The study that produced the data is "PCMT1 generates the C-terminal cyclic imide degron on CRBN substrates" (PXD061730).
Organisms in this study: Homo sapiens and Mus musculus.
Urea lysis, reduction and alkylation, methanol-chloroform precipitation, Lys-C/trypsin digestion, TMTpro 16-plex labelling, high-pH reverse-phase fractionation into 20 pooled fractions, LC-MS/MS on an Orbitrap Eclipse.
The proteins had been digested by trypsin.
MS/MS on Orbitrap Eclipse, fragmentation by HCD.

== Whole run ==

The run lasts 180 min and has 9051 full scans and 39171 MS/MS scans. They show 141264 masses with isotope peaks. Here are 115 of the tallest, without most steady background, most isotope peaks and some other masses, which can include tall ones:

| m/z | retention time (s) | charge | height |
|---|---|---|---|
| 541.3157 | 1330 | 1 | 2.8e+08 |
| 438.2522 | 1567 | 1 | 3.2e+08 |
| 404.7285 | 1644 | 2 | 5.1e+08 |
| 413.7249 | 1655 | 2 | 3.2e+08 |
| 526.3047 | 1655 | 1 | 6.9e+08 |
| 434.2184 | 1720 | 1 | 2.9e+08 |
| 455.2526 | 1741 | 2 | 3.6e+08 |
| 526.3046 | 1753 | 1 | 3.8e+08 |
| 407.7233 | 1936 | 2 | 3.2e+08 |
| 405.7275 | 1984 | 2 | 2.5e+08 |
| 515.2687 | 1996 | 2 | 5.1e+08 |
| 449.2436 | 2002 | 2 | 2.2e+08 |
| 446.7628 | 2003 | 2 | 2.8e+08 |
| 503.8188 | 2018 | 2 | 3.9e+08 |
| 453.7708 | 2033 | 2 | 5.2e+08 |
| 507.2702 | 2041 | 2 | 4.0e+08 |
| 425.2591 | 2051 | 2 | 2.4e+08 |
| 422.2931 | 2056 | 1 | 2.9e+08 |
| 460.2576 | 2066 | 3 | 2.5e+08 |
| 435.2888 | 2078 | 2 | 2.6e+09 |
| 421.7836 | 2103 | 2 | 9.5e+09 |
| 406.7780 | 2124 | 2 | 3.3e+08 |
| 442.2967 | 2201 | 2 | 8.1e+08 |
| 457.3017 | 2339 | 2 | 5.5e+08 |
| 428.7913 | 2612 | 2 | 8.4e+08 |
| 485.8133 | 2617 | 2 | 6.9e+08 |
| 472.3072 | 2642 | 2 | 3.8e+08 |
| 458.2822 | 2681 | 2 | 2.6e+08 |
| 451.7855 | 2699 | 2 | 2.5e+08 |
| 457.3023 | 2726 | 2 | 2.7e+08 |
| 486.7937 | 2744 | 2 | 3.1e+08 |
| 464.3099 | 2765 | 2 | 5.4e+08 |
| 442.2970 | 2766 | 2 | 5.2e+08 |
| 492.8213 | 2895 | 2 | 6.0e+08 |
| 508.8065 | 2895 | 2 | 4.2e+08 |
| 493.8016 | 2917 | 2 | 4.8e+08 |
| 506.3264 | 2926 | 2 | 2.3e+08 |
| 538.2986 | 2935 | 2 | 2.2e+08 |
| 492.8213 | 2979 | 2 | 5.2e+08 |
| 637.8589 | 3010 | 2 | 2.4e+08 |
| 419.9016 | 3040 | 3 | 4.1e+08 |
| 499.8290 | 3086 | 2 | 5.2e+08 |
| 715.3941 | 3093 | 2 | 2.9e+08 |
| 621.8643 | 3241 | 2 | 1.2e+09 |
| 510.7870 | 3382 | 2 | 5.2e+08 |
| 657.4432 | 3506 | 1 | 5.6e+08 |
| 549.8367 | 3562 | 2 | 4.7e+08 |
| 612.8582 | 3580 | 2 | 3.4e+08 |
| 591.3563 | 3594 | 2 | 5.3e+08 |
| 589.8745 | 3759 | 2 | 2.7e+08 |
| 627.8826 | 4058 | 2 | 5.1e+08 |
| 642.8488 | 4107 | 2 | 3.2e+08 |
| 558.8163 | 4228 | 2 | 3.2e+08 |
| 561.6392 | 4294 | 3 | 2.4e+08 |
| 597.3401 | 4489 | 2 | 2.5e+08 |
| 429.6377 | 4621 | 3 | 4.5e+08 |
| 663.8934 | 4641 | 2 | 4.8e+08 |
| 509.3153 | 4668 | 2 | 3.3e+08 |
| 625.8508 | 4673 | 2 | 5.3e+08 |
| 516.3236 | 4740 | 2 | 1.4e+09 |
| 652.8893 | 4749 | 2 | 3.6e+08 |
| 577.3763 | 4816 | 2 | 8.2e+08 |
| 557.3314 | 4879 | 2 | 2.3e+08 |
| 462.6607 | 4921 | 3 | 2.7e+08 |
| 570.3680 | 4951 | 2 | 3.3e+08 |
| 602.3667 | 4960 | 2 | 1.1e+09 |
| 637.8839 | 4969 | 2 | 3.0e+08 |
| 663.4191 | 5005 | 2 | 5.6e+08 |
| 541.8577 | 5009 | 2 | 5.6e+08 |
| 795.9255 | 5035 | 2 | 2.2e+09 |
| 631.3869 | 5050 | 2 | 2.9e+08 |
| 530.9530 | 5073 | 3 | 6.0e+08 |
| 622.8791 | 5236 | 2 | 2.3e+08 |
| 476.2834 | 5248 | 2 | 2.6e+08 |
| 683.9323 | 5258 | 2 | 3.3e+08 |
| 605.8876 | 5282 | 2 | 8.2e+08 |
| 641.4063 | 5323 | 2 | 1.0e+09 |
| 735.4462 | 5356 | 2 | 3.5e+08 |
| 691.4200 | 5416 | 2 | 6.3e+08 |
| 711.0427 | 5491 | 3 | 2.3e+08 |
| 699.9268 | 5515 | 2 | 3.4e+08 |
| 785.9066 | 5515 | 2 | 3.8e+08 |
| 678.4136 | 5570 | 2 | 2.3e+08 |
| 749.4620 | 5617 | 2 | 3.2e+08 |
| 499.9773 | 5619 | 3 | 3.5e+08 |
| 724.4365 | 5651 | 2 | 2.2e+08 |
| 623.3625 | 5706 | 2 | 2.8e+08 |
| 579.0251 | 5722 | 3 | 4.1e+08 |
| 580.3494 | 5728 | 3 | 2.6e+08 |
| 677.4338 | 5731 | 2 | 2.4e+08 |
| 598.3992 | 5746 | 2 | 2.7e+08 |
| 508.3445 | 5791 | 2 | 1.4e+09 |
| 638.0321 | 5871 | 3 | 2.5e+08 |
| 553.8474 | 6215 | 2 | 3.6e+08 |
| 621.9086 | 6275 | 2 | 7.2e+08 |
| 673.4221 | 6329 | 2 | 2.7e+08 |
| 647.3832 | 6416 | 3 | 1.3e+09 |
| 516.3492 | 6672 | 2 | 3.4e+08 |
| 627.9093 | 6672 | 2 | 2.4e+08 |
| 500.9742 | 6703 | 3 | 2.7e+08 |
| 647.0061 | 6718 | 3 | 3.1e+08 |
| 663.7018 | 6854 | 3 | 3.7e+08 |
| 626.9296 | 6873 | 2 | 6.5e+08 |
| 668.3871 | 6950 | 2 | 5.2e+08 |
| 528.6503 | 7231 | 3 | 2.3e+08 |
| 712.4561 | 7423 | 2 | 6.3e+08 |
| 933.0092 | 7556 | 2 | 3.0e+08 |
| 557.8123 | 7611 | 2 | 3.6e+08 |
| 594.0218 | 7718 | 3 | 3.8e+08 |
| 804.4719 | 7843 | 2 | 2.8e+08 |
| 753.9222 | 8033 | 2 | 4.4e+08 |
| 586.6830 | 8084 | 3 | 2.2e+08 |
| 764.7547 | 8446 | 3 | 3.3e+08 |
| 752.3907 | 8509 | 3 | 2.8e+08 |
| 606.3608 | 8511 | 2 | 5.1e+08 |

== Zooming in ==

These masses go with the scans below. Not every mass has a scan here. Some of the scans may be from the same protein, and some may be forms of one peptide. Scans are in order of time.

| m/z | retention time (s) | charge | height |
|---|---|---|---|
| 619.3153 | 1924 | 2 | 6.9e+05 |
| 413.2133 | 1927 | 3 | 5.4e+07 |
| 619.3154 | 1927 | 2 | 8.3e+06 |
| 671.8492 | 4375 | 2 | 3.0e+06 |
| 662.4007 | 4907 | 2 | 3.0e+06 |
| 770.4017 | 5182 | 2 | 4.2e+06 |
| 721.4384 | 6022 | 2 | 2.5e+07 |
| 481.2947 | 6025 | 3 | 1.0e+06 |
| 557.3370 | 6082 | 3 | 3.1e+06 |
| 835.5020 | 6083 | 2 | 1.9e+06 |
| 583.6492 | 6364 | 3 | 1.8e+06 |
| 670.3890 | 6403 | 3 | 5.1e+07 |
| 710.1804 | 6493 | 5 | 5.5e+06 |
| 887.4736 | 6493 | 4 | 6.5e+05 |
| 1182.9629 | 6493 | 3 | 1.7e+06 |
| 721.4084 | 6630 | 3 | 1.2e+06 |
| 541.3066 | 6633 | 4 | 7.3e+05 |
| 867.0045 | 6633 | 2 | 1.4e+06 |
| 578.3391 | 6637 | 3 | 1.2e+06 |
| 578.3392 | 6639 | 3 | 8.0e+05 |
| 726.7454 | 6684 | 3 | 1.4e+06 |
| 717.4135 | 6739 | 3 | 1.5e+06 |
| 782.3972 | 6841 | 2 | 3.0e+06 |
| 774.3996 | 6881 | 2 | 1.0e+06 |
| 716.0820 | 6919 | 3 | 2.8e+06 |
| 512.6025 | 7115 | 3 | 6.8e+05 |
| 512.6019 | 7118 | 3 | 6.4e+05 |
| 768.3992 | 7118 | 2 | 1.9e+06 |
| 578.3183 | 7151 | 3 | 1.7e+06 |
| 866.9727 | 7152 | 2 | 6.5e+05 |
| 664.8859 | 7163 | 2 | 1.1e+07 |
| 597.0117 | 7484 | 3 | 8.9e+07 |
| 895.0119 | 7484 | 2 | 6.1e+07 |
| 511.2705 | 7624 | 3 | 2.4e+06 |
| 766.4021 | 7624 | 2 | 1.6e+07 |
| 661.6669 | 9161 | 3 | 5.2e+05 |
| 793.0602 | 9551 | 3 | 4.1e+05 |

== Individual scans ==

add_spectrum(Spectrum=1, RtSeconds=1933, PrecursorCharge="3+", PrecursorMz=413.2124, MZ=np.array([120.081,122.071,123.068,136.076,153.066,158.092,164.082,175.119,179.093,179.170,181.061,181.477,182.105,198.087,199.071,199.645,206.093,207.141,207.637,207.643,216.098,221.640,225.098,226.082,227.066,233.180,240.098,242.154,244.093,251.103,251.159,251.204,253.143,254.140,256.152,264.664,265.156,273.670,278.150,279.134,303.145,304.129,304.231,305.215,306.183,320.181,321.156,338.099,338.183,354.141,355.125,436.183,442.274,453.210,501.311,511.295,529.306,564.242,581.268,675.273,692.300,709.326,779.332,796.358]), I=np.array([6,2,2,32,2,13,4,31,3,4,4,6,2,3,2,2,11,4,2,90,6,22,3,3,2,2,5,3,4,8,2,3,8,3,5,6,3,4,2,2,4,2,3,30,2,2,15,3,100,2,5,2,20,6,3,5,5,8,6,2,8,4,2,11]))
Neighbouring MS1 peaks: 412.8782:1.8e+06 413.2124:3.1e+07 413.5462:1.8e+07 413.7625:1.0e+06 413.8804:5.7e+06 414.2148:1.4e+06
Interpretation: (+304.21)-HSQQDYR (0.99)
From: Inositol 1,4,5-trisphosphate-gated calcium channel ITPR1 (Itpr1, P11881) (or a close relative)
Fragment annotation: 136.076 = immonium Y | 158.092 = y1-NH3 | 175.119 = y1 | 198.087 = int. SQ-H2O | 216.098 = int. SQ | 221.640 = b1²⁺ | 244.093 = int. QD | 256.152 = b2-H2O²⁺ | 265.156 = b2²⁺ | 305.215 = whole tag | 320.181 = b3-H2O²⁺ | 321.156 = y2-NH3 | 338.183 = y2 | 436.183 = y3-NH3 | 442.274 = b1 | 453.210 = y3 | 501.311 = a2 | 511.295 = b2-H2O | 529.306 = b2 | 564.242 = y4-NH3 | 581.268 = y4 | 692.300 = y5-NH3 | 709.326 = y5 | 779.332 = y6-NH3 | 796.358 = y6

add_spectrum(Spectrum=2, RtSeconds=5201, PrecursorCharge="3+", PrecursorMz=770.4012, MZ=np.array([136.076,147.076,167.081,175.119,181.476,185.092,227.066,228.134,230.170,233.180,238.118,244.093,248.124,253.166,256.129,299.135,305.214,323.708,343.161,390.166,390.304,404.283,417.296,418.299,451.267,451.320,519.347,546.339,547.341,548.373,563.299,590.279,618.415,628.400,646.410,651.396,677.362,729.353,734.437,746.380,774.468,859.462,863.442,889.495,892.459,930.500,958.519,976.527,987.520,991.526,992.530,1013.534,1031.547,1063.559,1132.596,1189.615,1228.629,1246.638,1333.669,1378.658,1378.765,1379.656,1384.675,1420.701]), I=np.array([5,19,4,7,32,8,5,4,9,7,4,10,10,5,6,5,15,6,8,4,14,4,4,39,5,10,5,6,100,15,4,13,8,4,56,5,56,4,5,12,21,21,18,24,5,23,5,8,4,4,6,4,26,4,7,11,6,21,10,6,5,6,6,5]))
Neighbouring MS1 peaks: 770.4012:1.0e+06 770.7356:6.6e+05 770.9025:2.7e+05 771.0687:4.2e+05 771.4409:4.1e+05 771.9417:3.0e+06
Interpretation: (+304.21)-IEVQDSSGGTTALRPSASTQ (0.99)
From: DNA damage-binding protein 1 (Ddb1, Q3U1J4)
Fragment annotation: 147.076 = y1 | 167.081 = int. PS-H2O | 185.092 = int. PS | 228.134 = int. VQ | 238.118 = int. PSA-H2O | 244.093 = int. QD | 248.124 = y2 | 256.129 = int. PSA | 305.214 = whole tag | 343.161 = int. VQD | 390.304 = a1 | 418.299 = b1 | 519.347 = a2 | 547.341 = b2 | 590.279 = y6 | 618.415 = a3 | 628.400 = b3-H2O | 646.410 = b3 | 729.353 = y7-NH3 | 746.380 = y7 | 774.468 = b4 | 859.462 = y8 | 889.495 = b5 | 930.500 = y9 | 958.519 = b6-H2O | 976.527 = b6 | 1013.534 = y10-H2O | 1031.547 = y10 | 1063.559 = b7 | 1132.596 = y11 | 1189.615 = y12 | 1228.629 = y13-H2O | 1246.638 = y13 | 1333.669 = y14 | 1420.701 = y15

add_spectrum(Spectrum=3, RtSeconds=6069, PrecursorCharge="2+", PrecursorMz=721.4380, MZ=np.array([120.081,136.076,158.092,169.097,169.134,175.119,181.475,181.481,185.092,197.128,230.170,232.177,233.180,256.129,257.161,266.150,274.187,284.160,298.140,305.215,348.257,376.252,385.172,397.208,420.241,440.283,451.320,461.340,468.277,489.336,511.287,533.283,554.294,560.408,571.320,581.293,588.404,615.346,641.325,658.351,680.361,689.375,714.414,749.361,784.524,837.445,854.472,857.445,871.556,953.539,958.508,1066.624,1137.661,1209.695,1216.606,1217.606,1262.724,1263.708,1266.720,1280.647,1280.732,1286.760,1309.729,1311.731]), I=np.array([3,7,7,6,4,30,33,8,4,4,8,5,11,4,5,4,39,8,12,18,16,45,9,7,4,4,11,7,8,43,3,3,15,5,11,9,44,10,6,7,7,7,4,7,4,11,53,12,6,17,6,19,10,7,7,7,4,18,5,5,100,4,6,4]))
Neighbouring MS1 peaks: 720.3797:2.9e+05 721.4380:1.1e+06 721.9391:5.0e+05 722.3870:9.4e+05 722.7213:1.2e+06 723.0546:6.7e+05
Interpretation: (+304.21)-AIVPVSPAEVR (0.99)
From: Inositol 1,4,5-trisphosphate-gated calcium channel ITPR1 (Itpr1, P11881)
Fragment annotation: 158.092 = y1-NH3 | 169.097 = int. PA | 169.134 = int. VP-CO | 175.119 = y1 | 185.092 = int. SP | 197.128 = int. VP | 256.129 = int. SPA | 257.161 = y2-NH3 | 266.150 = int. PVS-H2O | 274.187 = y2 | 284.160 = int. PVS | 298.140 = int. PAE | 305.215 = whole tag | 348.257 = a1 | 376.252 = b1 | 385.172 = int. SPAE | 397.208 = int. PAEV | 461.340 = a2 | 489.336 = b2 | 554.294 = y5-NH3 | 560.408 = a3 | 571.320 = y5 | 581.293 = int. PVSPAE | 588.404 = b3 | 641.325 = y6-NH3 | 658.351 = y6 | 784.524 = b5 | 837.445 = y8-NH3 | 854.472 = y8 | 871.556 = b6 | 953.539 = y9 | 1066.624 = y10

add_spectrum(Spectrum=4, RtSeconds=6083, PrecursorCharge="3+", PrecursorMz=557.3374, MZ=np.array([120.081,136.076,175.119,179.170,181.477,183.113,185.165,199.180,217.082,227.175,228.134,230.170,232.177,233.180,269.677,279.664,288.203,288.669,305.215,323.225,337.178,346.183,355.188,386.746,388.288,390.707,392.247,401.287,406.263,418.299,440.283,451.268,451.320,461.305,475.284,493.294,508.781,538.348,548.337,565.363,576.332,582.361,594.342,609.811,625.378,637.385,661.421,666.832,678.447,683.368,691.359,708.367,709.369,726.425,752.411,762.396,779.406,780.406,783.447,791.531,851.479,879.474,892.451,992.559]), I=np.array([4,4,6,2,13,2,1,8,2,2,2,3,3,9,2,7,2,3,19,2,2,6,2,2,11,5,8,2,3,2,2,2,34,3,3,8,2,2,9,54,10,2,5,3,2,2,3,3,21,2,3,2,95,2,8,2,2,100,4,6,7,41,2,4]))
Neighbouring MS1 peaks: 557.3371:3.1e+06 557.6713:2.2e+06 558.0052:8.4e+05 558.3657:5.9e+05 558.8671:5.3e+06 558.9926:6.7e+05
Interpretation: (+304.21)-STTDAVLLNK(+304.21) (0.99)
From: Inositol 1,4,5-trisphosphate-gated calcium channel ITPR1 (Itpr1, P11881)
Fragment annotation: 199.180 = int. LL-CO | 217.082 = int. TD | 227.175 = int. LL | 228.134 = int. LN | 305.215 = whole tag | 392.247 = b1 | 451.320 = y1 | 475.284 = b2-H2O | 493.294 = b2 | 548.337 = y2-NH3 | 565.363 = y2 | 576.332 = b3-H2O | 594.342 = b3 | 661.421 = y3-NH3 | 678.447 = y3 | 691.359 = b4-H2O | 709.369 = b4 | 752.411 = a5 | 762.396 = b5-H2O | 780.406 = b5 | 791.531 = y4 | 851.479 = a6 | 879.474 = b6 | 992.559 = b7

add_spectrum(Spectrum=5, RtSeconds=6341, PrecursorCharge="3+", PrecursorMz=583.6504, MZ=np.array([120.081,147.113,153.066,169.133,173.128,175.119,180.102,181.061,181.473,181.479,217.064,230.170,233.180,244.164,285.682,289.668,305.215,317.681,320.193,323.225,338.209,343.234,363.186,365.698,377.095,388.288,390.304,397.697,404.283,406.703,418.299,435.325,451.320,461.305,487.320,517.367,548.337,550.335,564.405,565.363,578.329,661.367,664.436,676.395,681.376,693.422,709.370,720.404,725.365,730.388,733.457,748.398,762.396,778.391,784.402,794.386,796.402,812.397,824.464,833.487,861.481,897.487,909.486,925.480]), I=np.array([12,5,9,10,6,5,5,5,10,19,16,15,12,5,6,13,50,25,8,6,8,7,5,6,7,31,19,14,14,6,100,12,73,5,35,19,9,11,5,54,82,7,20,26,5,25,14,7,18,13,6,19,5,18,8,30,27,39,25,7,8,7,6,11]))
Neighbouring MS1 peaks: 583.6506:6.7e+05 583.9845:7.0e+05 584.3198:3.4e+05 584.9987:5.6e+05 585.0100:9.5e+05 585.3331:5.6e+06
Interpretation: (+304.21)-LC(+57.02)M(+15.99)SLMQNK(+304.21) (0.99)
From: 26S proteasome non-ATPase regulatory subunit 1 (Psmd1, Q3TXS7)
Fragment annotation: 305.215 = whole tag | 390.304 = a1 | 418.299 = b1 | 451.320 = y1 | 548.337 = y2-NH3 | 550.335 = a2 | 565.363 = y2 | 578.329 = b2 | 661.367 = b3-CH4SO | 676.395 = y3-NH3 | 693.422 = y3 | 725.365 = b3 | 748.398 = b4-CH4SO | 784.402 = a4 | 794.386 = b4-H2O | 812.397 = b4 | 824.464 = y4 | 861.481 = b5-CH4SO | 897.487 = a5 | 925.480 = b5

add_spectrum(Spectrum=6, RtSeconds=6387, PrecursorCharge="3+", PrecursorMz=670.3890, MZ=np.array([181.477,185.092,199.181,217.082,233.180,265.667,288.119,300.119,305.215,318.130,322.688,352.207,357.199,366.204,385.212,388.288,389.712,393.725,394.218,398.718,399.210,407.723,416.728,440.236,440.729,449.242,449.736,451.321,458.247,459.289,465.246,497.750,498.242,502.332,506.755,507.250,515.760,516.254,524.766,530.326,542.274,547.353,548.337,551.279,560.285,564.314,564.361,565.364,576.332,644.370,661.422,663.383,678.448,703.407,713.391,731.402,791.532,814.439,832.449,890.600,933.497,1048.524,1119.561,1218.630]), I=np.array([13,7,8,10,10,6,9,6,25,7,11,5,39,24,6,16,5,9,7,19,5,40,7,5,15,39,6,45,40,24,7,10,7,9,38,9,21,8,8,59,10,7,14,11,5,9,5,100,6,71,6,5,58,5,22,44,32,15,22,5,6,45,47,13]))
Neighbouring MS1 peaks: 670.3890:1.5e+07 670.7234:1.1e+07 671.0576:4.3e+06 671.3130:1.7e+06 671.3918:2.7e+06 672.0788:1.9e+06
Compared with scan 4, the neutral mass is about 339.15 Da heavier. The peaks in common include that scan's y1, y2, y3 and y4. Shifted by that mass: that scan's b1 to 731.402 (b5 here), b2 to 832.449 (b6 here), b3 to 933.497 (b7 here), b4 to 1048.524 (b8 here), b5 to 1119.561 (b9 here).
Interpretation: (+304.21)-PGANSTTDAVLLNK(+304.21) (0.99)
From: Inositol 1,4,5-trisphosphate-gated calcium channel ITPR1 (Itpr1, P11881)
Fragment annotation: 217.082 = int. TD | 288.119 = int. TDA | 300.119 = int. TTD-H2O | 305.215 = whole tag | 318.130 = int. TTD | 451.321 = y1 | 459.289 = b2 | 502.332 = a3 | 530.326 = b3 | 547.353 = y2-H2O | 548.337 = y2-NH3 | 565.364 = y2 | 644.370 = b4 | 661.422 = y3-NH3 | 678.448 = y3 | 703.407 = a5 | 713.391 = b5-H2O | 731.402 = b5 | 791.532 = y4 | 814.439 = b6-H2O | 832.449 = b6 | 890.600 = y5 | 933.497 = b7 | 1048.524 = b8 | 1119.561 = b9 | 1218.630 = b10

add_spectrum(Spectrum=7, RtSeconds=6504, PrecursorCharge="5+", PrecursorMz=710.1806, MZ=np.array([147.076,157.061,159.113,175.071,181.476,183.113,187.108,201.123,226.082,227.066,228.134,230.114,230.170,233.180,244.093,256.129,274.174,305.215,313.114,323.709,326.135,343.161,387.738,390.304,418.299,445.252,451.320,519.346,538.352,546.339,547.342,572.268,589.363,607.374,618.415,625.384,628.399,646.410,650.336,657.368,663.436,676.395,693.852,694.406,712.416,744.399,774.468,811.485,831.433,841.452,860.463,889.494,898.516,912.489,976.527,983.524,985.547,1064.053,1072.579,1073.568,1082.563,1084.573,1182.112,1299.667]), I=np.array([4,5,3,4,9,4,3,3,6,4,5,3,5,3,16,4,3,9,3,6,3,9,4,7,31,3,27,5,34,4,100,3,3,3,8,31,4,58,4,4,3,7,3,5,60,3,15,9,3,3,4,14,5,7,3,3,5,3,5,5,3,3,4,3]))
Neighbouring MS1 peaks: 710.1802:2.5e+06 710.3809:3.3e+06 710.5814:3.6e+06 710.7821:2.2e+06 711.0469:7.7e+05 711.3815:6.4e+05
Relative to scan 2, the neutral mass is about 1237.68 Da heavier. Recurring here: scan 2's b1, b2, b3, b4, b5 and b6.
Interpretation: (+304.21)-IEVQDSSGGTTALRPSASTQALSSSVSSSK(+304.21) (0.99)
From: DNA damage-binding protein 1 (Ddb1, Q3U1J4)
Fragment annotation: 147.076 = int. SS-CO | 157.061 = int. SS-H2O | 159.113 = int. SV-CO | 175.071 = int. SS | 183.113 = int. LS-H2O | 187.108 = int. SV | 201.123 = int. LS | 228.134 = int. VQ | 230.114 = int. TQ | 244.093 = int. QD | 256.129 = int. PSA | 305.215 = whole tag | 343.161 = int. VQD | 390.304 = a1 | 418.299 = b1 | 451.320 = y1 | 519.346 = a2 | 538.352 = y2 | 547.342 = b2 | 572.268 = int. PSASTQ | 607.374 = y3-H2O | 618.415 = a3 | 625.384 = y3 | 628.399 = b3-H2O | 646.410 = b3 | 694.406 = y4-H2O | 712.416 = y4 | 774.468 = b4 | 811.485 = y5 | 860.463 = b14²⁺ | 889.494 = b5 | 898.516 = y6 | 976.527 = b6 | 983.524 = y17-H2O²⁺ | 985.547 = y7 | 1072.579 = y8

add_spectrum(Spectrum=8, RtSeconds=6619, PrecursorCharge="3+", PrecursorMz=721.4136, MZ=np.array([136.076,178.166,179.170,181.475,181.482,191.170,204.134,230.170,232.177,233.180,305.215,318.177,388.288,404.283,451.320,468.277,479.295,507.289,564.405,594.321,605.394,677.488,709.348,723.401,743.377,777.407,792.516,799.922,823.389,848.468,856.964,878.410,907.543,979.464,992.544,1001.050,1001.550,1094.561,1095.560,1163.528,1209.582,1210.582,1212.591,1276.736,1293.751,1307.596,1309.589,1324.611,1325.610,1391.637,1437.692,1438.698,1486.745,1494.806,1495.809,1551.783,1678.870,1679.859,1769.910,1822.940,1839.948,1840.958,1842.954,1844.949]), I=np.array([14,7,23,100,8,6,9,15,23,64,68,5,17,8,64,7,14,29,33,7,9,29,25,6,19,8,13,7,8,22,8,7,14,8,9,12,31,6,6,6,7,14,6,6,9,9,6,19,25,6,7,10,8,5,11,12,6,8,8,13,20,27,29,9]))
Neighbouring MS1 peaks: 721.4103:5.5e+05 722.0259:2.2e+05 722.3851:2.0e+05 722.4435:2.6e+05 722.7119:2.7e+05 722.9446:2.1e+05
Interpretation: (+304.21)-W(+15.99)SDNK(+304.21)DDILK(+304.21) (0.90)
From: Inositol 1,4,5-trisphosphate-gated calcium channel ITPR1 (Itpr1, P11881)
Fragment annotation: 305.215 = whole tag | 451.320 = y1 | 479.295 = a1 | 507.289 = b1 | 564.405 = y2 | 594.321 = b2 | 677.488 = y3 | 709.348 = b3 | 743.377 = b7²⁺ | 777.407 = int. DNK(+304.21)D | 792.516 = y4 | 799.922 = b8²⁺ | 823.389 = b4 | 907.543 = y5

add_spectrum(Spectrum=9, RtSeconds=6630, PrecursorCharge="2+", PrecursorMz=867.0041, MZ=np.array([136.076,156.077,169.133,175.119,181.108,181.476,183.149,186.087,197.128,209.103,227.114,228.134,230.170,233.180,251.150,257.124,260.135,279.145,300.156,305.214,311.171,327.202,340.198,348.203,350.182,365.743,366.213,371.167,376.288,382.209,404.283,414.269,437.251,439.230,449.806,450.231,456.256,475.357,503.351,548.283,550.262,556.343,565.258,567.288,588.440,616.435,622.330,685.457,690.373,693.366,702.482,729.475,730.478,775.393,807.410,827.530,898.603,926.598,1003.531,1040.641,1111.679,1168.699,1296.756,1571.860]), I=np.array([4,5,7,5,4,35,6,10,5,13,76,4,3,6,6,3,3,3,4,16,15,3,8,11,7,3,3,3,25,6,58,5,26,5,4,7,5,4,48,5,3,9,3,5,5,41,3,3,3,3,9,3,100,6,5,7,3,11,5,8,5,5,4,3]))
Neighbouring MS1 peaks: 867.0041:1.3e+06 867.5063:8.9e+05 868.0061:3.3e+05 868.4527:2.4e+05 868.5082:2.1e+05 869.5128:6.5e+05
Interpretation: (+304.21)-VVLNPVNAGQPLHA (0.99)
From: Inositol 1,4,5-trisphosphate-gated calcium channel ITPR1 (Itpr1, P11881)
Fragment annotation: 169.133 = int. PV-CO | 186.087 = int. NA | 197.128 = int. PV | 209.103 = y2-H2O | 227.114 = y2 | 228.134 = int. LN | 251.150 = int. LH | 257.124 = int. AGQ | 305.214 = whole tag | 311.171 = int. NPV | 327.202 = int. VLN | 340.198 = y3 | 348.203 = int. PLH | 371.167 = int. NAGQ | 376.288 = a1 | 382.209 = int. PVNA | 404.283 = b1 | 437.251 = y4 | 439.230 = int. PVNAG | 475.357 = a2 | 503.351 = b2 | 548.283 = y5-NH3 | 567.288 = int. PVNAGQ | 588.440 = a3 | 616.435 = b3 | 622.330 = y6 | 693.366 = y7 | 702.482 = a4 | 730.478 = b4 | 807.410 = y8 | 827.530 = b5 | 898.603 = a6 | 926.598 = b6 | 1003.531 = y10 | 1040.641 = b7 | 1111.679 = b8 | 1168.699 = b9 | 1296.756 = b10

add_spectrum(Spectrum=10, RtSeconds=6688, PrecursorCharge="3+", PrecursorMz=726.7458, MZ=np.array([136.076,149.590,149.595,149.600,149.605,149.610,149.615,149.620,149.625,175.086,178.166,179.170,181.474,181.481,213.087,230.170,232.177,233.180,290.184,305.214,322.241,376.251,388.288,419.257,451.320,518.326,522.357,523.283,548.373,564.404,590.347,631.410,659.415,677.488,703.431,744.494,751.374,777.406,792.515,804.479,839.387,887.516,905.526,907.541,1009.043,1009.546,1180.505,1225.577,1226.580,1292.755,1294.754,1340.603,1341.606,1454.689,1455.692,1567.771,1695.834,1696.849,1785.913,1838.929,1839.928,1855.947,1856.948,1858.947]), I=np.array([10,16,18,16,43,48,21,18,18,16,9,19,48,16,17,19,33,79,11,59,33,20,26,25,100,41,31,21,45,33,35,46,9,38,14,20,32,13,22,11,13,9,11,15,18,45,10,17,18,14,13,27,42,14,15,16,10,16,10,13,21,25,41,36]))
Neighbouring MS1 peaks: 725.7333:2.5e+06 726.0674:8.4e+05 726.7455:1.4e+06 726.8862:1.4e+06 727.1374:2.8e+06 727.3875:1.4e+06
Against scan 8, the neutral mass is about 16.00 Da heavier. Shared peaks include that scan's y1, y2, y3, y4 and y5. Moved by the same mass, divided by the ion's charge: that scan's b1 to 523.283, b4 to 839.387, b7²⁺ to 751.374.
Interpretation: (+304.21)-W(+31.99)SDNK(+304.21)DDILK(+304.21) (0.90)
From: Inositol 1,4,5-trisphosphate-gated calcium channel ITPR1 (Itpr1, P11881)
Fragment annotation: 305.214 = whole tag | 451.320 = y1 | 523.283 = b1 | 564.404 = y2 | 677.488 = y3 | 751.374 = b7²⁺ | 792.515 = y4 | 839.387 = b4 | 907.541 = y5

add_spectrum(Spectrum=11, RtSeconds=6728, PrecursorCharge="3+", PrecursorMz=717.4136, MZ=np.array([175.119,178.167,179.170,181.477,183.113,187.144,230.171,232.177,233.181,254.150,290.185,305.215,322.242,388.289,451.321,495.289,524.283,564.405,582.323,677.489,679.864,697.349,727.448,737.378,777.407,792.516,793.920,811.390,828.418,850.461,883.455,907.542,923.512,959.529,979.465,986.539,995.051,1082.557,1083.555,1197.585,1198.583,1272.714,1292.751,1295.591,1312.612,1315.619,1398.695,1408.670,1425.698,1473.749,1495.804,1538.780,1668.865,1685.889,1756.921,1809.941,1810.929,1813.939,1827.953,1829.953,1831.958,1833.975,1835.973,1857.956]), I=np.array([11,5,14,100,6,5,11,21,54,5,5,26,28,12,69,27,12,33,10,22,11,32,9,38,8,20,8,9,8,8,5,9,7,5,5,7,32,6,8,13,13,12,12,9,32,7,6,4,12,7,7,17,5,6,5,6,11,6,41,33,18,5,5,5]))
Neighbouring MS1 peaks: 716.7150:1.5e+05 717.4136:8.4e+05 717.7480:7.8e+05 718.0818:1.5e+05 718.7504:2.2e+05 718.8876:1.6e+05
Relative to scan 8, the neutral mass is about 12.00 Da lighter. Recurring here: that scan's y1, y2, y3, y4 and y5. Shifted by that mass, divided by the ion's charge: scan 8's b1 to 495.289, b2 to 582.323, b3 to 697.349, b4 to 811.390, b7²⁺ to 737.378.
Interpretation: (+304.21)-W(+3.99)SDNK(+304.21)DDILK(+304.21) (0.90)
From: Inositol 1,4,5-trisphosphate-gated calcium channel ITPR1 (Itpr1, P11881)
Fragment annotation: 305.215 = whole tag | 451.321 = y1 | 495.289 = b1 | 564.405 = y2 | 582.323 = b2 | 677.489 = y3 | 679.864 = b6²⁺ | 697.349 = b3 | 727.448 = y7²⁺ | 737.378 = b7²⁺ | 777.407 = int. DNK(+304.21)D | 792.516 = y4 | 793.920 = b8²⁺ | 811.390 = b4 | 850.461 = b9²⁺ | 907.542 = y5 | 1473.749 = b7

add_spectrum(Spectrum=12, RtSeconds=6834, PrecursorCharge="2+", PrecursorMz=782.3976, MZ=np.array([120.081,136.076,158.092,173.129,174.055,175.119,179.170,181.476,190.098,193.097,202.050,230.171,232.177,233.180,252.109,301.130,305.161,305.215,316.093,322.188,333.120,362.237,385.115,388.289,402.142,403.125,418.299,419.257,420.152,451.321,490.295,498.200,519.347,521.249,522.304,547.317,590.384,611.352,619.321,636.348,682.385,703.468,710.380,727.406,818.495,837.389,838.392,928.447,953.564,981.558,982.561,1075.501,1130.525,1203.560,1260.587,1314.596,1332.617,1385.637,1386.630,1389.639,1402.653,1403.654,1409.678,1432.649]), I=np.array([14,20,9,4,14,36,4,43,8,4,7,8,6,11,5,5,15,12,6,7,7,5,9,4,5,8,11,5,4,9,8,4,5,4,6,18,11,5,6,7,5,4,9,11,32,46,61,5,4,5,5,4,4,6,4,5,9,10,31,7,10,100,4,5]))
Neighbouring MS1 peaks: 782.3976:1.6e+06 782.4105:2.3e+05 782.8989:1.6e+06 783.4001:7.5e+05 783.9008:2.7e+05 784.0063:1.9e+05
Interpretation: (+304.21)-GGAGYW(+31.99)NSLFR (0.90)
From: Inositol 1,4,5-trisphosphate-gated calcium channel ITPR1 (Itpr1, P11881)
Fragment annotation: 120.081 = immonium F | 136.076 = immonium Y | 158.092 = y1-NH3 | 175.119 = y1 | 305.161 = y2-NH3 | 305.215 = whole tag | 322.188 = y2 | 362.237 = b1 | 402.142 = int. W(+31.99)NS-H2O | 419.257 = b2 | 420.152 = int. W(+31.99)NS | 490.295 = b3 | 522.304 = y4 | 547.317 = b4 | 619.321 = y5-NH3 | 636.348 = y5 | 682.385 = a5 | 710.380 = b5 | 837.389 = y6-NH3 | 928.447 = b6

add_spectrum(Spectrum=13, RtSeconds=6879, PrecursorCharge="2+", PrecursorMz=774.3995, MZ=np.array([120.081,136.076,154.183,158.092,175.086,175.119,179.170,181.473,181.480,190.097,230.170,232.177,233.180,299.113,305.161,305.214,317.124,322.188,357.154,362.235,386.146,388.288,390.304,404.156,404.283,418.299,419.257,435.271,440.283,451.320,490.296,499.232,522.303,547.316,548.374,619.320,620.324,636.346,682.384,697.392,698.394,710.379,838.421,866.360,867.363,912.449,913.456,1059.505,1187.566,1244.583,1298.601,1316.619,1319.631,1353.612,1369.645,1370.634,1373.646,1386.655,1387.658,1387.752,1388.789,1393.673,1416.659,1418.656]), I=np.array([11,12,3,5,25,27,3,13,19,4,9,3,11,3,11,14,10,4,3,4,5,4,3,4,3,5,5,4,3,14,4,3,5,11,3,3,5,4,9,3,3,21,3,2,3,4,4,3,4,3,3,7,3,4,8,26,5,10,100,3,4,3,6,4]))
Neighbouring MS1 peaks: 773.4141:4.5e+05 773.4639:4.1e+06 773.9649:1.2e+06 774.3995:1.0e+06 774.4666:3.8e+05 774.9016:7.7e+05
Compared with scan 12, the neutral mass is about 16.00 Da lighter. Shared peaks include that scan's b2, b3, b4, b5, y1, y2, y4 and y5. Moved by the same mass: that scan's b6 to 912.449.
Interpretation: (+304.21)-GGAGYW(+15.99)NSLFR (0.90)
From: Inositol 1,4,5-trisphosphate-gated calcium channel ITPR1 (Itpr1, P11881)
Fragment annotation: 120.081 = immonium F | 136.076 = immonium Y | 158.092 = y1-NH3 | 175.119 = y1 | 305.161 = y2-NH3 | 305.214 = whole tag | 322.188 = y2 | 362.235 = b1 | 386.146 = int. W(+15.99)NS-H2O | 404.156 = int. W(+15.99)NS | 419.257 = b2 | 435.271 = y3 | 490.296 = b3 | 522.303 = y4 | 547.316 = b4 | 619.320 = y5-NH3 | 636.346 = y5 | 682.384 = a5 | 710.379 = b5 | 838.421 = y6 | 912.449 = b6

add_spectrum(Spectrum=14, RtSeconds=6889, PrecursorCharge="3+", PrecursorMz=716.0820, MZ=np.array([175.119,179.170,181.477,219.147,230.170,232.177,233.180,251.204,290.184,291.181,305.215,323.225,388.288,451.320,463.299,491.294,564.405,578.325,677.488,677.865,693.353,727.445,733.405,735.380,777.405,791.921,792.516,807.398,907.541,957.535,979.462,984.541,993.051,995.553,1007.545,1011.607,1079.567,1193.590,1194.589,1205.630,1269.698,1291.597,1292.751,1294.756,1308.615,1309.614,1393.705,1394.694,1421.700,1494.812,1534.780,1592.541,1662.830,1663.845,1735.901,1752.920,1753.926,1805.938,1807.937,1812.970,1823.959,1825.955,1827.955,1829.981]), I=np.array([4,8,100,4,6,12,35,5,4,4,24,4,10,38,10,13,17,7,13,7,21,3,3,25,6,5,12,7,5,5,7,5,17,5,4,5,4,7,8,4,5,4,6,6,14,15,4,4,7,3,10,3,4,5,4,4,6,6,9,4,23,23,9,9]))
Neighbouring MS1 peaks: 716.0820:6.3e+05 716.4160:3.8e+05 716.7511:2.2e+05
Compared with scan 11, the neutral mass is about 3.99 Da lighter. Recurring here: scan 11's y1, y2, y3, y4, y5 and y7²⁺. Shifted by that mass, divided by the ion's charge: scan 11's b1 to 491.294, b2 to 578.325, b3 to 693.353, b4 to 807.398, b6²⁺ to 677.865.
Interpretation: (+304.21)-WSDNK(+304.21)DDILK(+304.21) (0.99)
From: Inositol 1,4,5-trisphosphate-gated calcium channel ITPR1 (Itpr1, P11881)
Fragment annotation: 305.215 = whole tag | 451.320 = y1 | 463.299 = a1 | 491.294 = b1 | 564.405 = y2 | 578.325 = b2 | 677.488 = y3 | 677.865 = b6²⁺ | 693.353 = b3 | 727.445 = y7²⁺ | 735.380 = b7²⁺ | 777.405 = int. DNK(+304.21)D | 791.921 = b8²⁺ | 792.516 = y4 | 807.398 = b4 | 907.541 = y5

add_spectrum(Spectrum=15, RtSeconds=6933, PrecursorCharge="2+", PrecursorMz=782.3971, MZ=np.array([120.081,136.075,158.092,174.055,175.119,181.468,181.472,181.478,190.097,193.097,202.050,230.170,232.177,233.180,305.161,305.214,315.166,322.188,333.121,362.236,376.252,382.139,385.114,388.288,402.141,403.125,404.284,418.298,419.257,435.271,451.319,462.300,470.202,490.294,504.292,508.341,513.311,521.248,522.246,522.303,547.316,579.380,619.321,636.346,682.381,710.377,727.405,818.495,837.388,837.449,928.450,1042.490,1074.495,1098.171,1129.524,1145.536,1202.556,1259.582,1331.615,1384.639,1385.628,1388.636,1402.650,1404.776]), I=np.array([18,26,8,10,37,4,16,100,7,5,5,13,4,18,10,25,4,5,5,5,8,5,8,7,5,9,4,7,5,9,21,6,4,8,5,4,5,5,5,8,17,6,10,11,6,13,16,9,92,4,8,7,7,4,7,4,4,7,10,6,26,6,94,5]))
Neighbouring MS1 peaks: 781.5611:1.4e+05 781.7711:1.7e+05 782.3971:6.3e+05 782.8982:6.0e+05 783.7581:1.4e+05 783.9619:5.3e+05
The same precursor as scan 12, but 2 min later. The peaks in common include that scan's b3, b4, b5, b6, y1, y2, y4 and y5.
Interpretation: (+304.21)-GGAGYW(+31.99)NSLFR (0.90)
From: Inositol 1,4,5-trisphosphate-gated calcium channel ITPR1 (Itpr1, P11881)
Fragment annotation: 120.081 = immonium F | 136.075 = immonium Y | 158.092 = y1-NH3 | 175.119 = y1 | 305.161 = y2-NH3 | 305.214 = whole tag | 315.166 = int. NSL | 322.188 = y2 | 362.236 = b1 | 419.257 = b2 | 435.271 = y3 | 462.300 = a3 | 490.294 = b3 | 504.292 = y4-H2O | 522.303 = y4 | 547.316 = b4 | 619.321 = y5-NH3 | 636.346 = y5 | 682.381 = a5 | 710.377 = b5 | 837.388 = y6-NH3 | 928.450 = b6 | 1042.490 = b7 | 1074.495 = y8 | 1129.524 = b8 | 1145.536 = y9 | 1202.556 = y10

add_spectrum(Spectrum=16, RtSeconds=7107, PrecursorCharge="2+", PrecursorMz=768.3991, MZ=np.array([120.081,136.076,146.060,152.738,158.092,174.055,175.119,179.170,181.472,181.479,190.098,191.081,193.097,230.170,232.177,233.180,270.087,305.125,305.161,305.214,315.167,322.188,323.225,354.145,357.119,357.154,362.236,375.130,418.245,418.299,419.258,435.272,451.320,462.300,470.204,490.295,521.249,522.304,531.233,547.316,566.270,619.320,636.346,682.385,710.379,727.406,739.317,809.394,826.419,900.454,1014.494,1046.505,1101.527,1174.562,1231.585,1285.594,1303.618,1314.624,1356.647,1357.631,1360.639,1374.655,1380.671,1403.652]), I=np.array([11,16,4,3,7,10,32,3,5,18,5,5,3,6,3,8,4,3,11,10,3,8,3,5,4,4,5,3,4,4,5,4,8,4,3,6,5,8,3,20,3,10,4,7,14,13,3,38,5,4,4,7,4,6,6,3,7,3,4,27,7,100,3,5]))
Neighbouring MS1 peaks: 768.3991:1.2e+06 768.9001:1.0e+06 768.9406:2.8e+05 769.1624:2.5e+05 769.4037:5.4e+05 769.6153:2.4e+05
Relative to scan 13, the neutral mass is about 12.00 Da lighter. Recurring here: that scan's b3, b4, b5, y1, y2, y3, y4 and y5. Moved by the same mass: that scan's b6 to 900.454, y6 to 826.419.
Interpretation: (+304.21)-GGAGYW(+3.99)NSLFR (0.90)
From: Inositol 1,4,5-trisphosphate-gated calcium channel ITPR1 (Itpr1, P11881)
Fragment annotation: 120.081 = immonium F | 136.076 = immonium Y | 158.092 = y1-NH3 | 175.119 = y1 | 305.125 = int. W(+3.99)N | 305.161 = y2-NH3 | 305.214 = whole tag | 315.167 = int. NSL | 322.188 = y2 | 354.145 = int. YW(+3.99) | 362.236 = b1 | 418.245 = y3-NH3 | 419.258 = b2 | 435.272 = y3 | 462.300 = a3 | 490.295 = b3 | 522.304 = y4 | 547.316 = b4 | 619.320 = y5-NH3 | 636.346 = y5 | 682.385 = a5 | 710.379 = b5 | 809.394 = y6-NH3 | 826.419 = y6 | 900.454 = b6 | 1014.494 = b7 | 1046.505 = y8 | 1101.527 = b8 | 1174.562 = y10

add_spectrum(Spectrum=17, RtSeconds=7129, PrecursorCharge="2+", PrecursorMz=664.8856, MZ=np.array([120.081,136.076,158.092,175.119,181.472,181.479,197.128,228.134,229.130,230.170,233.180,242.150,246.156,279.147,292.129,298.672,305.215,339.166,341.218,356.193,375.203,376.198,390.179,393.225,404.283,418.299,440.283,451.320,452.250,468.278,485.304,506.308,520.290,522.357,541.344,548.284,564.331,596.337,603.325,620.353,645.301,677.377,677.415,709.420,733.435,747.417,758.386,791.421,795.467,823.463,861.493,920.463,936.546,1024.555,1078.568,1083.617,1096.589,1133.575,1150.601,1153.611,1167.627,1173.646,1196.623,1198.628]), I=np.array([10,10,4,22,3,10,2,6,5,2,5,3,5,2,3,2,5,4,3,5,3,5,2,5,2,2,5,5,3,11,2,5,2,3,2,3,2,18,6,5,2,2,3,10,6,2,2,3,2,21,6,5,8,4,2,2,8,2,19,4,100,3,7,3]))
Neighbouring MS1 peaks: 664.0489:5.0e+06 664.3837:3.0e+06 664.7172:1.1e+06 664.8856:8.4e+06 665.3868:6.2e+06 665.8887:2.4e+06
Interpretation: (+304.21)-YQLNLFAR (0.99)
From: Inositol 1,4,5-trisphosphate-gated calcium channel ITPR1 (Itpr1, P11881) (or a close relative)
Fragment annotation: 120.081 = immonium F | 136.076 = immonium Y | 158.092 = y1-NH3 | 175.119 = y1 | 229.130 = y2-NH3 | 246.156 = y2 | 305.215 = whole tag | 341.218 = int. LNL | 356.193 = int. QLN | 375.203 = int. NLF | 376.198 = y3-NH3 | 393.225 = y3 | 440.283 = a1 | 468.278 = b1 | 506.308 = y4 | 596.337 = b2 | 603.325 = y5-NH3 | 620.353 = y5 | 709.420 = b3 | 733.435 = y6 | 795.467 = a4 | 823.463 = b4 | 861.493 = y7 | 936.546 = b5 | 1083.617 = b6

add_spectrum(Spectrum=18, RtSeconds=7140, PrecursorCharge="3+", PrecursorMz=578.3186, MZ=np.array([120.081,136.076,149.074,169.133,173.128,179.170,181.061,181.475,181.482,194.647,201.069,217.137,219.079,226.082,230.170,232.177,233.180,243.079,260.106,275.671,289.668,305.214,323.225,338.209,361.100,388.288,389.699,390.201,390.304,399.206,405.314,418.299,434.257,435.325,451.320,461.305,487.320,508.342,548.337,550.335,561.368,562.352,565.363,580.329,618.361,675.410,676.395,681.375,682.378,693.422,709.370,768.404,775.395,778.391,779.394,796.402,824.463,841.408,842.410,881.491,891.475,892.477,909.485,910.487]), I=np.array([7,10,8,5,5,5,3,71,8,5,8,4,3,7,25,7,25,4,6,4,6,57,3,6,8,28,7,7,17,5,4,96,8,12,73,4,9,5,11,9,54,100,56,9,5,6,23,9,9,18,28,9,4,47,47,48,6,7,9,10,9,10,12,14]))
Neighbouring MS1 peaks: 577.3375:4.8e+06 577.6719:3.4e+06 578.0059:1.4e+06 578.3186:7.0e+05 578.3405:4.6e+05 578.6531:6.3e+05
Relative to scan 5, this peptide measures about 16.00 Da lighter. Recurring here: scan 5's b1, y1, y2, y3 and y4. Moved by the same mass: that scan's b3 to 709.370, b4 to 796.402, b5 to 909.485.
Interpretation: (+304.21)-LC(+57.02)MSLMQNK(+304.21) (0.99)
From: 26S proteasome non-ATPase regulatory subunit 1 (Psmd1, Q3TXS7)
Fragment annotation: 201.069 = int. MS-H2O | 219.079 = int. MS | 260.106 = int. MQ | 305.214 = whole tag | 390.304 = a1 | 418.299 = b1 | 451.320 = y1 | 548.337 = y2-NH3 | 550.335 = a2 | 565.363 = y2 | 675.410 = y3-H2O | 676.395 = y3-NH3 | 681.375 = a3 | 693.422 = y3 | 709.370 = b3 | 768.404 = a4 | 778.391 = b4-H2O | 779.394 = b4-H2O+i | 796.402 = b4 | 824.463 = y4 | 881.491 = a5 | 891.475 = b5-H2O | 892.477 = b5-H2O+i | 909.485 = b5

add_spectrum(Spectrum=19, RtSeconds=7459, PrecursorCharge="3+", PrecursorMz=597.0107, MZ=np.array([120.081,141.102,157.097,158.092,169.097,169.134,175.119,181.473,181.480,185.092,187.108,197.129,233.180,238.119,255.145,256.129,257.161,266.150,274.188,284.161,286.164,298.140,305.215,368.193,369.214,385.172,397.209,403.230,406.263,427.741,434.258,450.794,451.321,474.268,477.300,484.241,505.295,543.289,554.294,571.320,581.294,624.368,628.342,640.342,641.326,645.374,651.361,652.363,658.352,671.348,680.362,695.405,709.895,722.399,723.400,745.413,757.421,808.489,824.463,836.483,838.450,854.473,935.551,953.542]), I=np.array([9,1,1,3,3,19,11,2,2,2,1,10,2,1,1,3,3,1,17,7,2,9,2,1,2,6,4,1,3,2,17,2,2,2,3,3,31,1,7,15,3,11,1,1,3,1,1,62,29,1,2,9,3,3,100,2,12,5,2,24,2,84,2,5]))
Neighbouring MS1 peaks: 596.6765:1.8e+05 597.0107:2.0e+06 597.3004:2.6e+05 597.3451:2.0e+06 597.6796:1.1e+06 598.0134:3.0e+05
Relative to scan 3, the neutral mass is about 347.15 Da heavier. Shared peaks include that scan's y1, y2, y5, y6, y8 and y9. Moved by the same mass: scan 3's b1 to 723.400 (b4 here), b2 to 836.483 (b5 here), b3 to 935.551 (b6 here).
Interpretation: (+304.21)-EAFAIVPVSPAEVR (0.99)
From: Inositol 1,4,5-trisphosphate-gated calcium channel ITPR1 (Itpr1, P11881)
Fragment annotation: 120.081 = immonium F | 141.102 = int. PA-CO | 157.097 = int. SP-CO | 158.092 = y1-NH3 | 169.097 = int. PA | 169.134 = int. VP-CO | 175.119 = y1 | 185.092 = int. SP | 187.108 = int. VS | 197.129 = int. VP | 238.119 = int. SPA-H2O | 256.129 = int. SPA | 257.161 = y2-NH3 | 266.150 = int. PVS-H2O | 274.188 = y2 | 284.161 = int. PVS | 286.164 = y5²⁺ | 298.140 = int. PAE | 305.215 = whole tag | 385.172 = int. SPAE | 397.209 = int. PAEV | 403.230 = y3 | 406.263 = a1 | 427.741 = y8²⁺ | 434.258 = b1 | 474.268 = y4 | 477.300 = a2 | 505.295 = b2 | 554.294 = y5-NH3 | 571.320 = y5 | 581.294 = int. PVSPAE | 624.368 = a3 | 640.342 = y6-H2O | 641.326 = y6-NH3 | 652.363 = b3 | 658.352 = y6 | 695.405 = a4 | 723.400 = b4 | 757.421 = y7 | 808.489 = a5 | 836.483 = b5 | 854.473 = y8 | 935.551 = b6 | 953.542 = y9

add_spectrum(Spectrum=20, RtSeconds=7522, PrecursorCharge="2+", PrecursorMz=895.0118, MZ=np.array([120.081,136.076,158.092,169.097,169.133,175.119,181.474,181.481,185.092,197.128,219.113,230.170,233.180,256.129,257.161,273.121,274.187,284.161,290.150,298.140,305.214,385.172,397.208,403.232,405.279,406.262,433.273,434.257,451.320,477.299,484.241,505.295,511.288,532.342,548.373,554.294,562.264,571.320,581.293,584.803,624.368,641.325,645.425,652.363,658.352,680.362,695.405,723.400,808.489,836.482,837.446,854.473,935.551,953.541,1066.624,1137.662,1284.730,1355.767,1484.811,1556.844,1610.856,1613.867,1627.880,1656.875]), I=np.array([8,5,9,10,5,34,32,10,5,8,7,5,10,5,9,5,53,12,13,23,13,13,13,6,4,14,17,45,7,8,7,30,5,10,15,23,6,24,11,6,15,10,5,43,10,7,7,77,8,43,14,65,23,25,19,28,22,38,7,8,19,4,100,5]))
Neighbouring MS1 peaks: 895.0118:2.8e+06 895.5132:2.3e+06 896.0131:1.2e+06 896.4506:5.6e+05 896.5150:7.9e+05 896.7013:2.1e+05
Same neutral mass as scan 19, in a different charge state. The peaks in common include scan 19's b6, y1, y2, y3, y5, y6, y8 and y9.
Interpretation: (+304.21)-EAFAIVPVSPAEVR (0.99)
From: Inositol 1,4,5-trisphosphate-gated calcium channel ITPR1 (Itpr1, P11881)
Fragment annotation: 120.081 = immonium F | 158.092 = y1-NH3 | 169.097 = int. PA | 169.133 = int. VP-CO | 175.119 = y1 | 185.092 = int. SP | 197.128 = int. VP | 219.113 = int. AF | 256.129 = int. SPA | 257.161 = y2-NH3 | 274.187 = y2 | 284.161 = int. PVS | 290.150 = int. AFA | 298.140 = int. PAE | 305.214 = whole tag | 385.172 = int. SPAE | 397.208 = int. PAEV | 403.232 = y3 | 406.262 = a1 | 434.257 = b1 | 477.299 = a2 | 505.295 = b2 | 554.294 = y5-NH3 | 571.320 = y5 | 581.293 = int. PVSPAE | 624.368 = a3 | 641.325 = y6-NH3 | 652.363 = b3 | 658.352 = y6 | 695.405 = a4 | 723.400 = b4 | 808.489 = a5 | 836.482 = b5 | 837.446 = y8-NH3 | 854.473 = y8 | 935.551 = b6 | 953.541 = y9 | 1066.624 = y10 | 1137.662 = y11 | 1284.730 = y12 | 1355.767 = y13

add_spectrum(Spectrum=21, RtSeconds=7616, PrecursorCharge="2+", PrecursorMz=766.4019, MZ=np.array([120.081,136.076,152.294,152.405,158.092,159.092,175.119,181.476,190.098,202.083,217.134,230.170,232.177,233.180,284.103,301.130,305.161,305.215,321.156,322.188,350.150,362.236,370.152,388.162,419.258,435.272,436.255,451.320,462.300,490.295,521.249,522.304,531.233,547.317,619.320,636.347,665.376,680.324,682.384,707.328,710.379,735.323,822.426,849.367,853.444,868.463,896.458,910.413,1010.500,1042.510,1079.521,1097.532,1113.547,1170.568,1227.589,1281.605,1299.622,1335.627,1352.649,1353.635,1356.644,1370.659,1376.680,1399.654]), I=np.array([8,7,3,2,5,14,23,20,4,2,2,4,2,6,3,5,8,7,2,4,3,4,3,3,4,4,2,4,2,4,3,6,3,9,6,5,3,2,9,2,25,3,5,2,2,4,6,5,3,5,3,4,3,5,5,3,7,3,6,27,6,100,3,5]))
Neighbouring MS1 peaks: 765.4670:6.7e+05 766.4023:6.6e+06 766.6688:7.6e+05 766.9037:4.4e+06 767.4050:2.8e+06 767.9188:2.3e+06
Against scan 16, the neutral mass is about 3.99 Da lighter. Shared peaks include that scan's b3, b4, b5, y1, y2, y3, y4 and y5. Moved by the same mass: scan 16's b6 to 896.458, b7 to 1010.500, b8 to 1097.532, y6 to 822.426, y8 to 1042.510.
Interpretation: (+304.21)-GGAGYWNSLFR (0.99)
From: Inositol 1,4,5-trisphosphate-gated calcium channel ITPR1 (Itpr1, P11881)
Fragment annotation: 120.081 = immonium F | 136.076 = immonium Y | 158.092 = y1-NH3 | 159.092 = immonium W | 175.119 = y1 | 305.161 = y2-NH3 | 305.215 = whole tag | 322.188 = y2 | 362.236 = b1 | 370.152 = int. WNS-H2O | 388.162 = int. WNS | 419.258 = b2 | 435.272 = y3 | 462.300 = a3 | 490.295 = b3 | 522.304 = y4 | 547.317 = b4 | 619.320 = y5-NH3 | 636.347 = y5 | 682.384 = a5 | 710.379 = b5 | 822.426 = y6 | 868.463 = a6 | 896.458 = b6 | 1010.500 = b7 | 1042.510 = y8 | 1079.521 = b8-H2O | 1097.532 = b8 | 1113.547 = y9 | 1170.568 = y10

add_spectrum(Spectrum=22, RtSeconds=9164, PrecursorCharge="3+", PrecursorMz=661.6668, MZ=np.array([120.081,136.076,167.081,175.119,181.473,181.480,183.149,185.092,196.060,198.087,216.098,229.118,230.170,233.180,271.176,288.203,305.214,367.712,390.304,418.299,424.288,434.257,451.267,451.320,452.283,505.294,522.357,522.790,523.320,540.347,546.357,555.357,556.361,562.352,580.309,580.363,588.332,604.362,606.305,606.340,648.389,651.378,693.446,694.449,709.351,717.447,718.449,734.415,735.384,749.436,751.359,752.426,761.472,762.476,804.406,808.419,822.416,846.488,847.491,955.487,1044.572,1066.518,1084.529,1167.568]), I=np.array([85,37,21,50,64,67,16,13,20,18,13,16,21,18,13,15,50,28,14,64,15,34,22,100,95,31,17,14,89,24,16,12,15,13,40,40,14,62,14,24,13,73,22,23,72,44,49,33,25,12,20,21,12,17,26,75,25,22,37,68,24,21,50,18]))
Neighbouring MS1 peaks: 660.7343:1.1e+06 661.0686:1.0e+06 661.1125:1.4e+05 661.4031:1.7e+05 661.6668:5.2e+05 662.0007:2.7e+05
Interpretation: (+304.21)-FAQTM(+15.99)EFVEEYLR (0.99)
From: Inositol 1,4,5-trisphosphate-gated calcium channel ITPR1 (Itpr1, P11881)
Fragment annotation: 120.081 = immonium F | 136.076 = immonium Y | 175.119 = y1 | 229.118 = int. VE | 271.176 = y2-NH3 | 288.203 = y2 | 305.214 = whole tag | 424.288 = a1 | 451.267 = y3 | 452.283 = b1 | 523.320 = b2 | 580.309 = y4 | 651.378 = b3 | 709.351 = y5 | 734.415 = b4-H2O | 752.426 = b4 | 808.419 = y6 | 955.487 = y7 | 1066.518 = y8-H2O | 1084.529 = y8 | 1167.568 = y9-CH4SO
Probable second peptide in the scan: (+304.21)-IGELEQSLLLEK(+304.21)/3 at m/z 660.73, with 451.320 = y1 | 580.363 = y2 | 604.362 = b3 | 693.446 = y3 | 717.447 = b4 | 846.488 = b5

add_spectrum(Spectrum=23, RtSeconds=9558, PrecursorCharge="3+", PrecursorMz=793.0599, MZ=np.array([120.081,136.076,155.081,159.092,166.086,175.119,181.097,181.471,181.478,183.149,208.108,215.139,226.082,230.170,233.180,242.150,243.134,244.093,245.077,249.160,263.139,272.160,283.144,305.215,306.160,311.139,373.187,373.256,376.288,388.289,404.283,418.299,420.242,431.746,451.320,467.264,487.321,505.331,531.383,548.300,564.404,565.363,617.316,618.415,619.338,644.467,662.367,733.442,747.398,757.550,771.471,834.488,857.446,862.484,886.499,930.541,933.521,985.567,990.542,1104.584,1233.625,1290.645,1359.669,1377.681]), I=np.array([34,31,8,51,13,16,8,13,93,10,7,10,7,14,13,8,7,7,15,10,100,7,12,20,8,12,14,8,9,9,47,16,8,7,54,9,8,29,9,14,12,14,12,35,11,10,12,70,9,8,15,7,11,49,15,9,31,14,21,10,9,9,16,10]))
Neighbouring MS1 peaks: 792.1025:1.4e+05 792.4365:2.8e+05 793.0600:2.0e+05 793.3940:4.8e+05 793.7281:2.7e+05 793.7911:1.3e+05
Interpretation: (+304.21)-VTLDEAGNEGSWFYIQPF (0.99)
From: Inositol 1,4,5-trisphosphate-gated calcium channel ITPR1 (Itpr1, P11881)
Fragment annotation: 120.081 = immonium F | 136.076 = immonium Y | 159.092 = immonium W | 166.086 = y1 | 215.139 = int. TL | 226.082 = int. NE-H2O | 242.150 = int. IQ | 244.093 = int. NE | 245.077 = int. DE | 263.139 = y2 | 283.144 = int. FY-CO | 305.215 = whole tag | 311.139 = int. FY | 373.187 = y3-H2O | 376.288 = a1 | 404.283 = b1 | 487.321 = b2-H2O | 505.331 = b2 | 618.415 = b3 | 733.442 = b4 | 834.488 = a5 | 862.484 = b5 | 933.521 = b6 | 990.542 = b7 | 1104.584 = b8 | 1233.625 = b9 | 1290.645 = b10 | 1359.669 = b11-H2O | 1377.681 = b11

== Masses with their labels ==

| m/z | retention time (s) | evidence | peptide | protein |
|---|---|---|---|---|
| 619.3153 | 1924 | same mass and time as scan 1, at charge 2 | (+304.21)-HSQQDYR | Itpr1 (or a close relative) |
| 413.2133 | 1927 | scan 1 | (+304.21)-HSQQDYR | Itpr1 (or a close relative) |
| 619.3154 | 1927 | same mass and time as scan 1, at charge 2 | (+304.21)-HSQQDYR | Itpr1 (or a close relative) |
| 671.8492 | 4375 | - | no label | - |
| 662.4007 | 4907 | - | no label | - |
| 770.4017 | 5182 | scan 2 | (+304.21)-IEVQDSSGGTTALRPSASTQ | Ddb1 |
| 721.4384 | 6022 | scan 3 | (+304.21)-AIVPVSPAEVR | Itpr1 |
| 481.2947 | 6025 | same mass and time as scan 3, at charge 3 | (+304.21)-AIVPVSPAEVR | Itpr1 |
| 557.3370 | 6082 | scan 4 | (+304.21)-STTDAVLLNK(+304.21) | Itpr1 |
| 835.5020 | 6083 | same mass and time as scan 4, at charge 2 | (+304.21)-STTDAVLLNK(+304.21) | Itpr1 |
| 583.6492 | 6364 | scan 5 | (+304.21)-LC(+57.02)M(+15.99)SLMQNK(+304.21) | Psmd1 |
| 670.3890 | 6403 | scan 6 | (+304.21)-PGANSTTDAVLLNK(+304.21) | Itpr1 |
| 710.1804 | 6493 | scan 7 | (+304.21)-IEVQDSSGGTTALRPSASTQALSSSVSSSK(+304.21) | Ddb1 |
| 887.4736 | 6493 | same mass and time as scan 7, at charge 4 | (+304.21)-IEVQDSSGGTTALRPSASTQALSSSVSSSK(+304.21) | Ddb1 |
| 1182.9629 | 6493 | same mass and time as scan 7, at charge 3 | (+304.21)-IEVQDSSGGTTALRPSASTQALSSSVSSSK(+304.21) | Ddb1 |
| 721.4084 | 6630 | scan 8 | (+304.21)-W(+15.99)SDNK(+304.21)DDILK(+304.21) | Itpr1 |
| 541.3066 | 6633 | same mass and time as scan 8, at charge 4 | (+304.21)-W(+15.99)SDNK(+304.21)DDILK(+304.21) | Itpr1 |
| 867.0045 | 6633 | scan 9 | (+304.21)-VVLNPVNAGQPLHA | Itpr1 |
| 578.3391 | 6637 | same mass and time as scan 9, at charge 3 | (+304.21)-VVLNPVNAGQPLHA | Itpr1 |
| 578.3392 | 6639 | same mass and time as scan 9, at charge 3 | (+304.21)-VVLNPVNAGQPLHA | Itpr1 |
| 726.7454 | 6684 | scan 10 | (+304.21)-W(+31.99)SDNK(+304.21)DDILK(+304.21) | Itpr1 |
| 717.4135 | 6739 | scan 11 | (+304.21)-W(+3.99)SDNK(+304.21)DDILK(+304.21) | Itpr1 |
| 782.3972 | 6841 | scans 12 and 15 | (+304.21)-GGAGYW(+31.99)NSLFR | Itpr1 |
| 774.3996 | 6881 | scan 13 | (+304.21)-GGAGYW(+15.99)NSLFR | Itpr1 |
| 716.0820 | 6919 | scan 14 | (+304.21)-WSDNK(+304.21)DDILK(+304.21) | Itpr1 |
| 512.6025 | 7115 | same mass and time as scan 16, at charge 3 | (+304.21)-GGAGYW(+3.99)NSLFR | Itpr1 |
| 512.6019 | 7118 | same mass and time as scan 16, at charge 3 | (+304.21)-GGAGYW(+3.99)NSLFR | Itpr1 |
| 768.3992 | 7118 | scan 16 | (+304.21)-GGAGYW(+3.99)NSLFR | Itpr1 |
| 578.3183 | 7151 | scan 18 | (+304.21)-LC(+57.02)MSLMQNK(+304.21) | Psmd1 |
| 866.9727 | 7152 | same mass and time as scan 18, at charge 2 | (+304.21)-LC(+57.02)MSLMQNK(+304.21) | Psmd1 |
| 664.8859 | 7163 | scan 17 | (+304.21)-YQLNLFAR | Itpr1 (or a close relative) |
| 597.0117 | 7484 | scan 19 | (+304.21)-EAFAIVPVSPAEVR | Itpr1 |
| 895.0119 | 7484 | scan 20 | (+304.21)-EAFAIVPVSPAEVR | Itpr1 |
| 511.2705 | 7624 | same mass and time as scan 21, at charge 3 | (+304.21)-GGAGYWNSLFR | Itpr1 |
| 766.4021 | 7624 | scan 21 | (+304.21)-GGAGYWNSLFR | Itpr1 |
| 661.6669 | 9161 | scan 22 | (+304.21)-FAQTM(+15.99)EFVEEYLR | Itpr1 |
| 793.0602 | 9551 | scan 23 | (+304.21)-VTLDEAGNEGSWFYIQPF | Itpr1 |

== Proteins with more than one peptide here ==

- Scans 1, 3, 4, 6, 8, 9, 10, 11, 12, 13, 14, 15, 16, 17, 19, 20, 21, 22 and 23: 11 peptides of Inositol 1,4,5-trisphosphate-gated calcium channel ITPR1 (Itpr1, P11881). These scans cover residues 78-91, 149-166, 182-195, 226-235, 294-304, 428-441, 562-568, 735-742 and 833-845 of its 2749 residues. 2 of the peptides could also come from a close relative.
- Scans 2 and 7: 2 peptides of DNA damage-binding protein 1 (Ddb1, Q3U1J4). These scans cover residues 740-769 of its 1140 residues.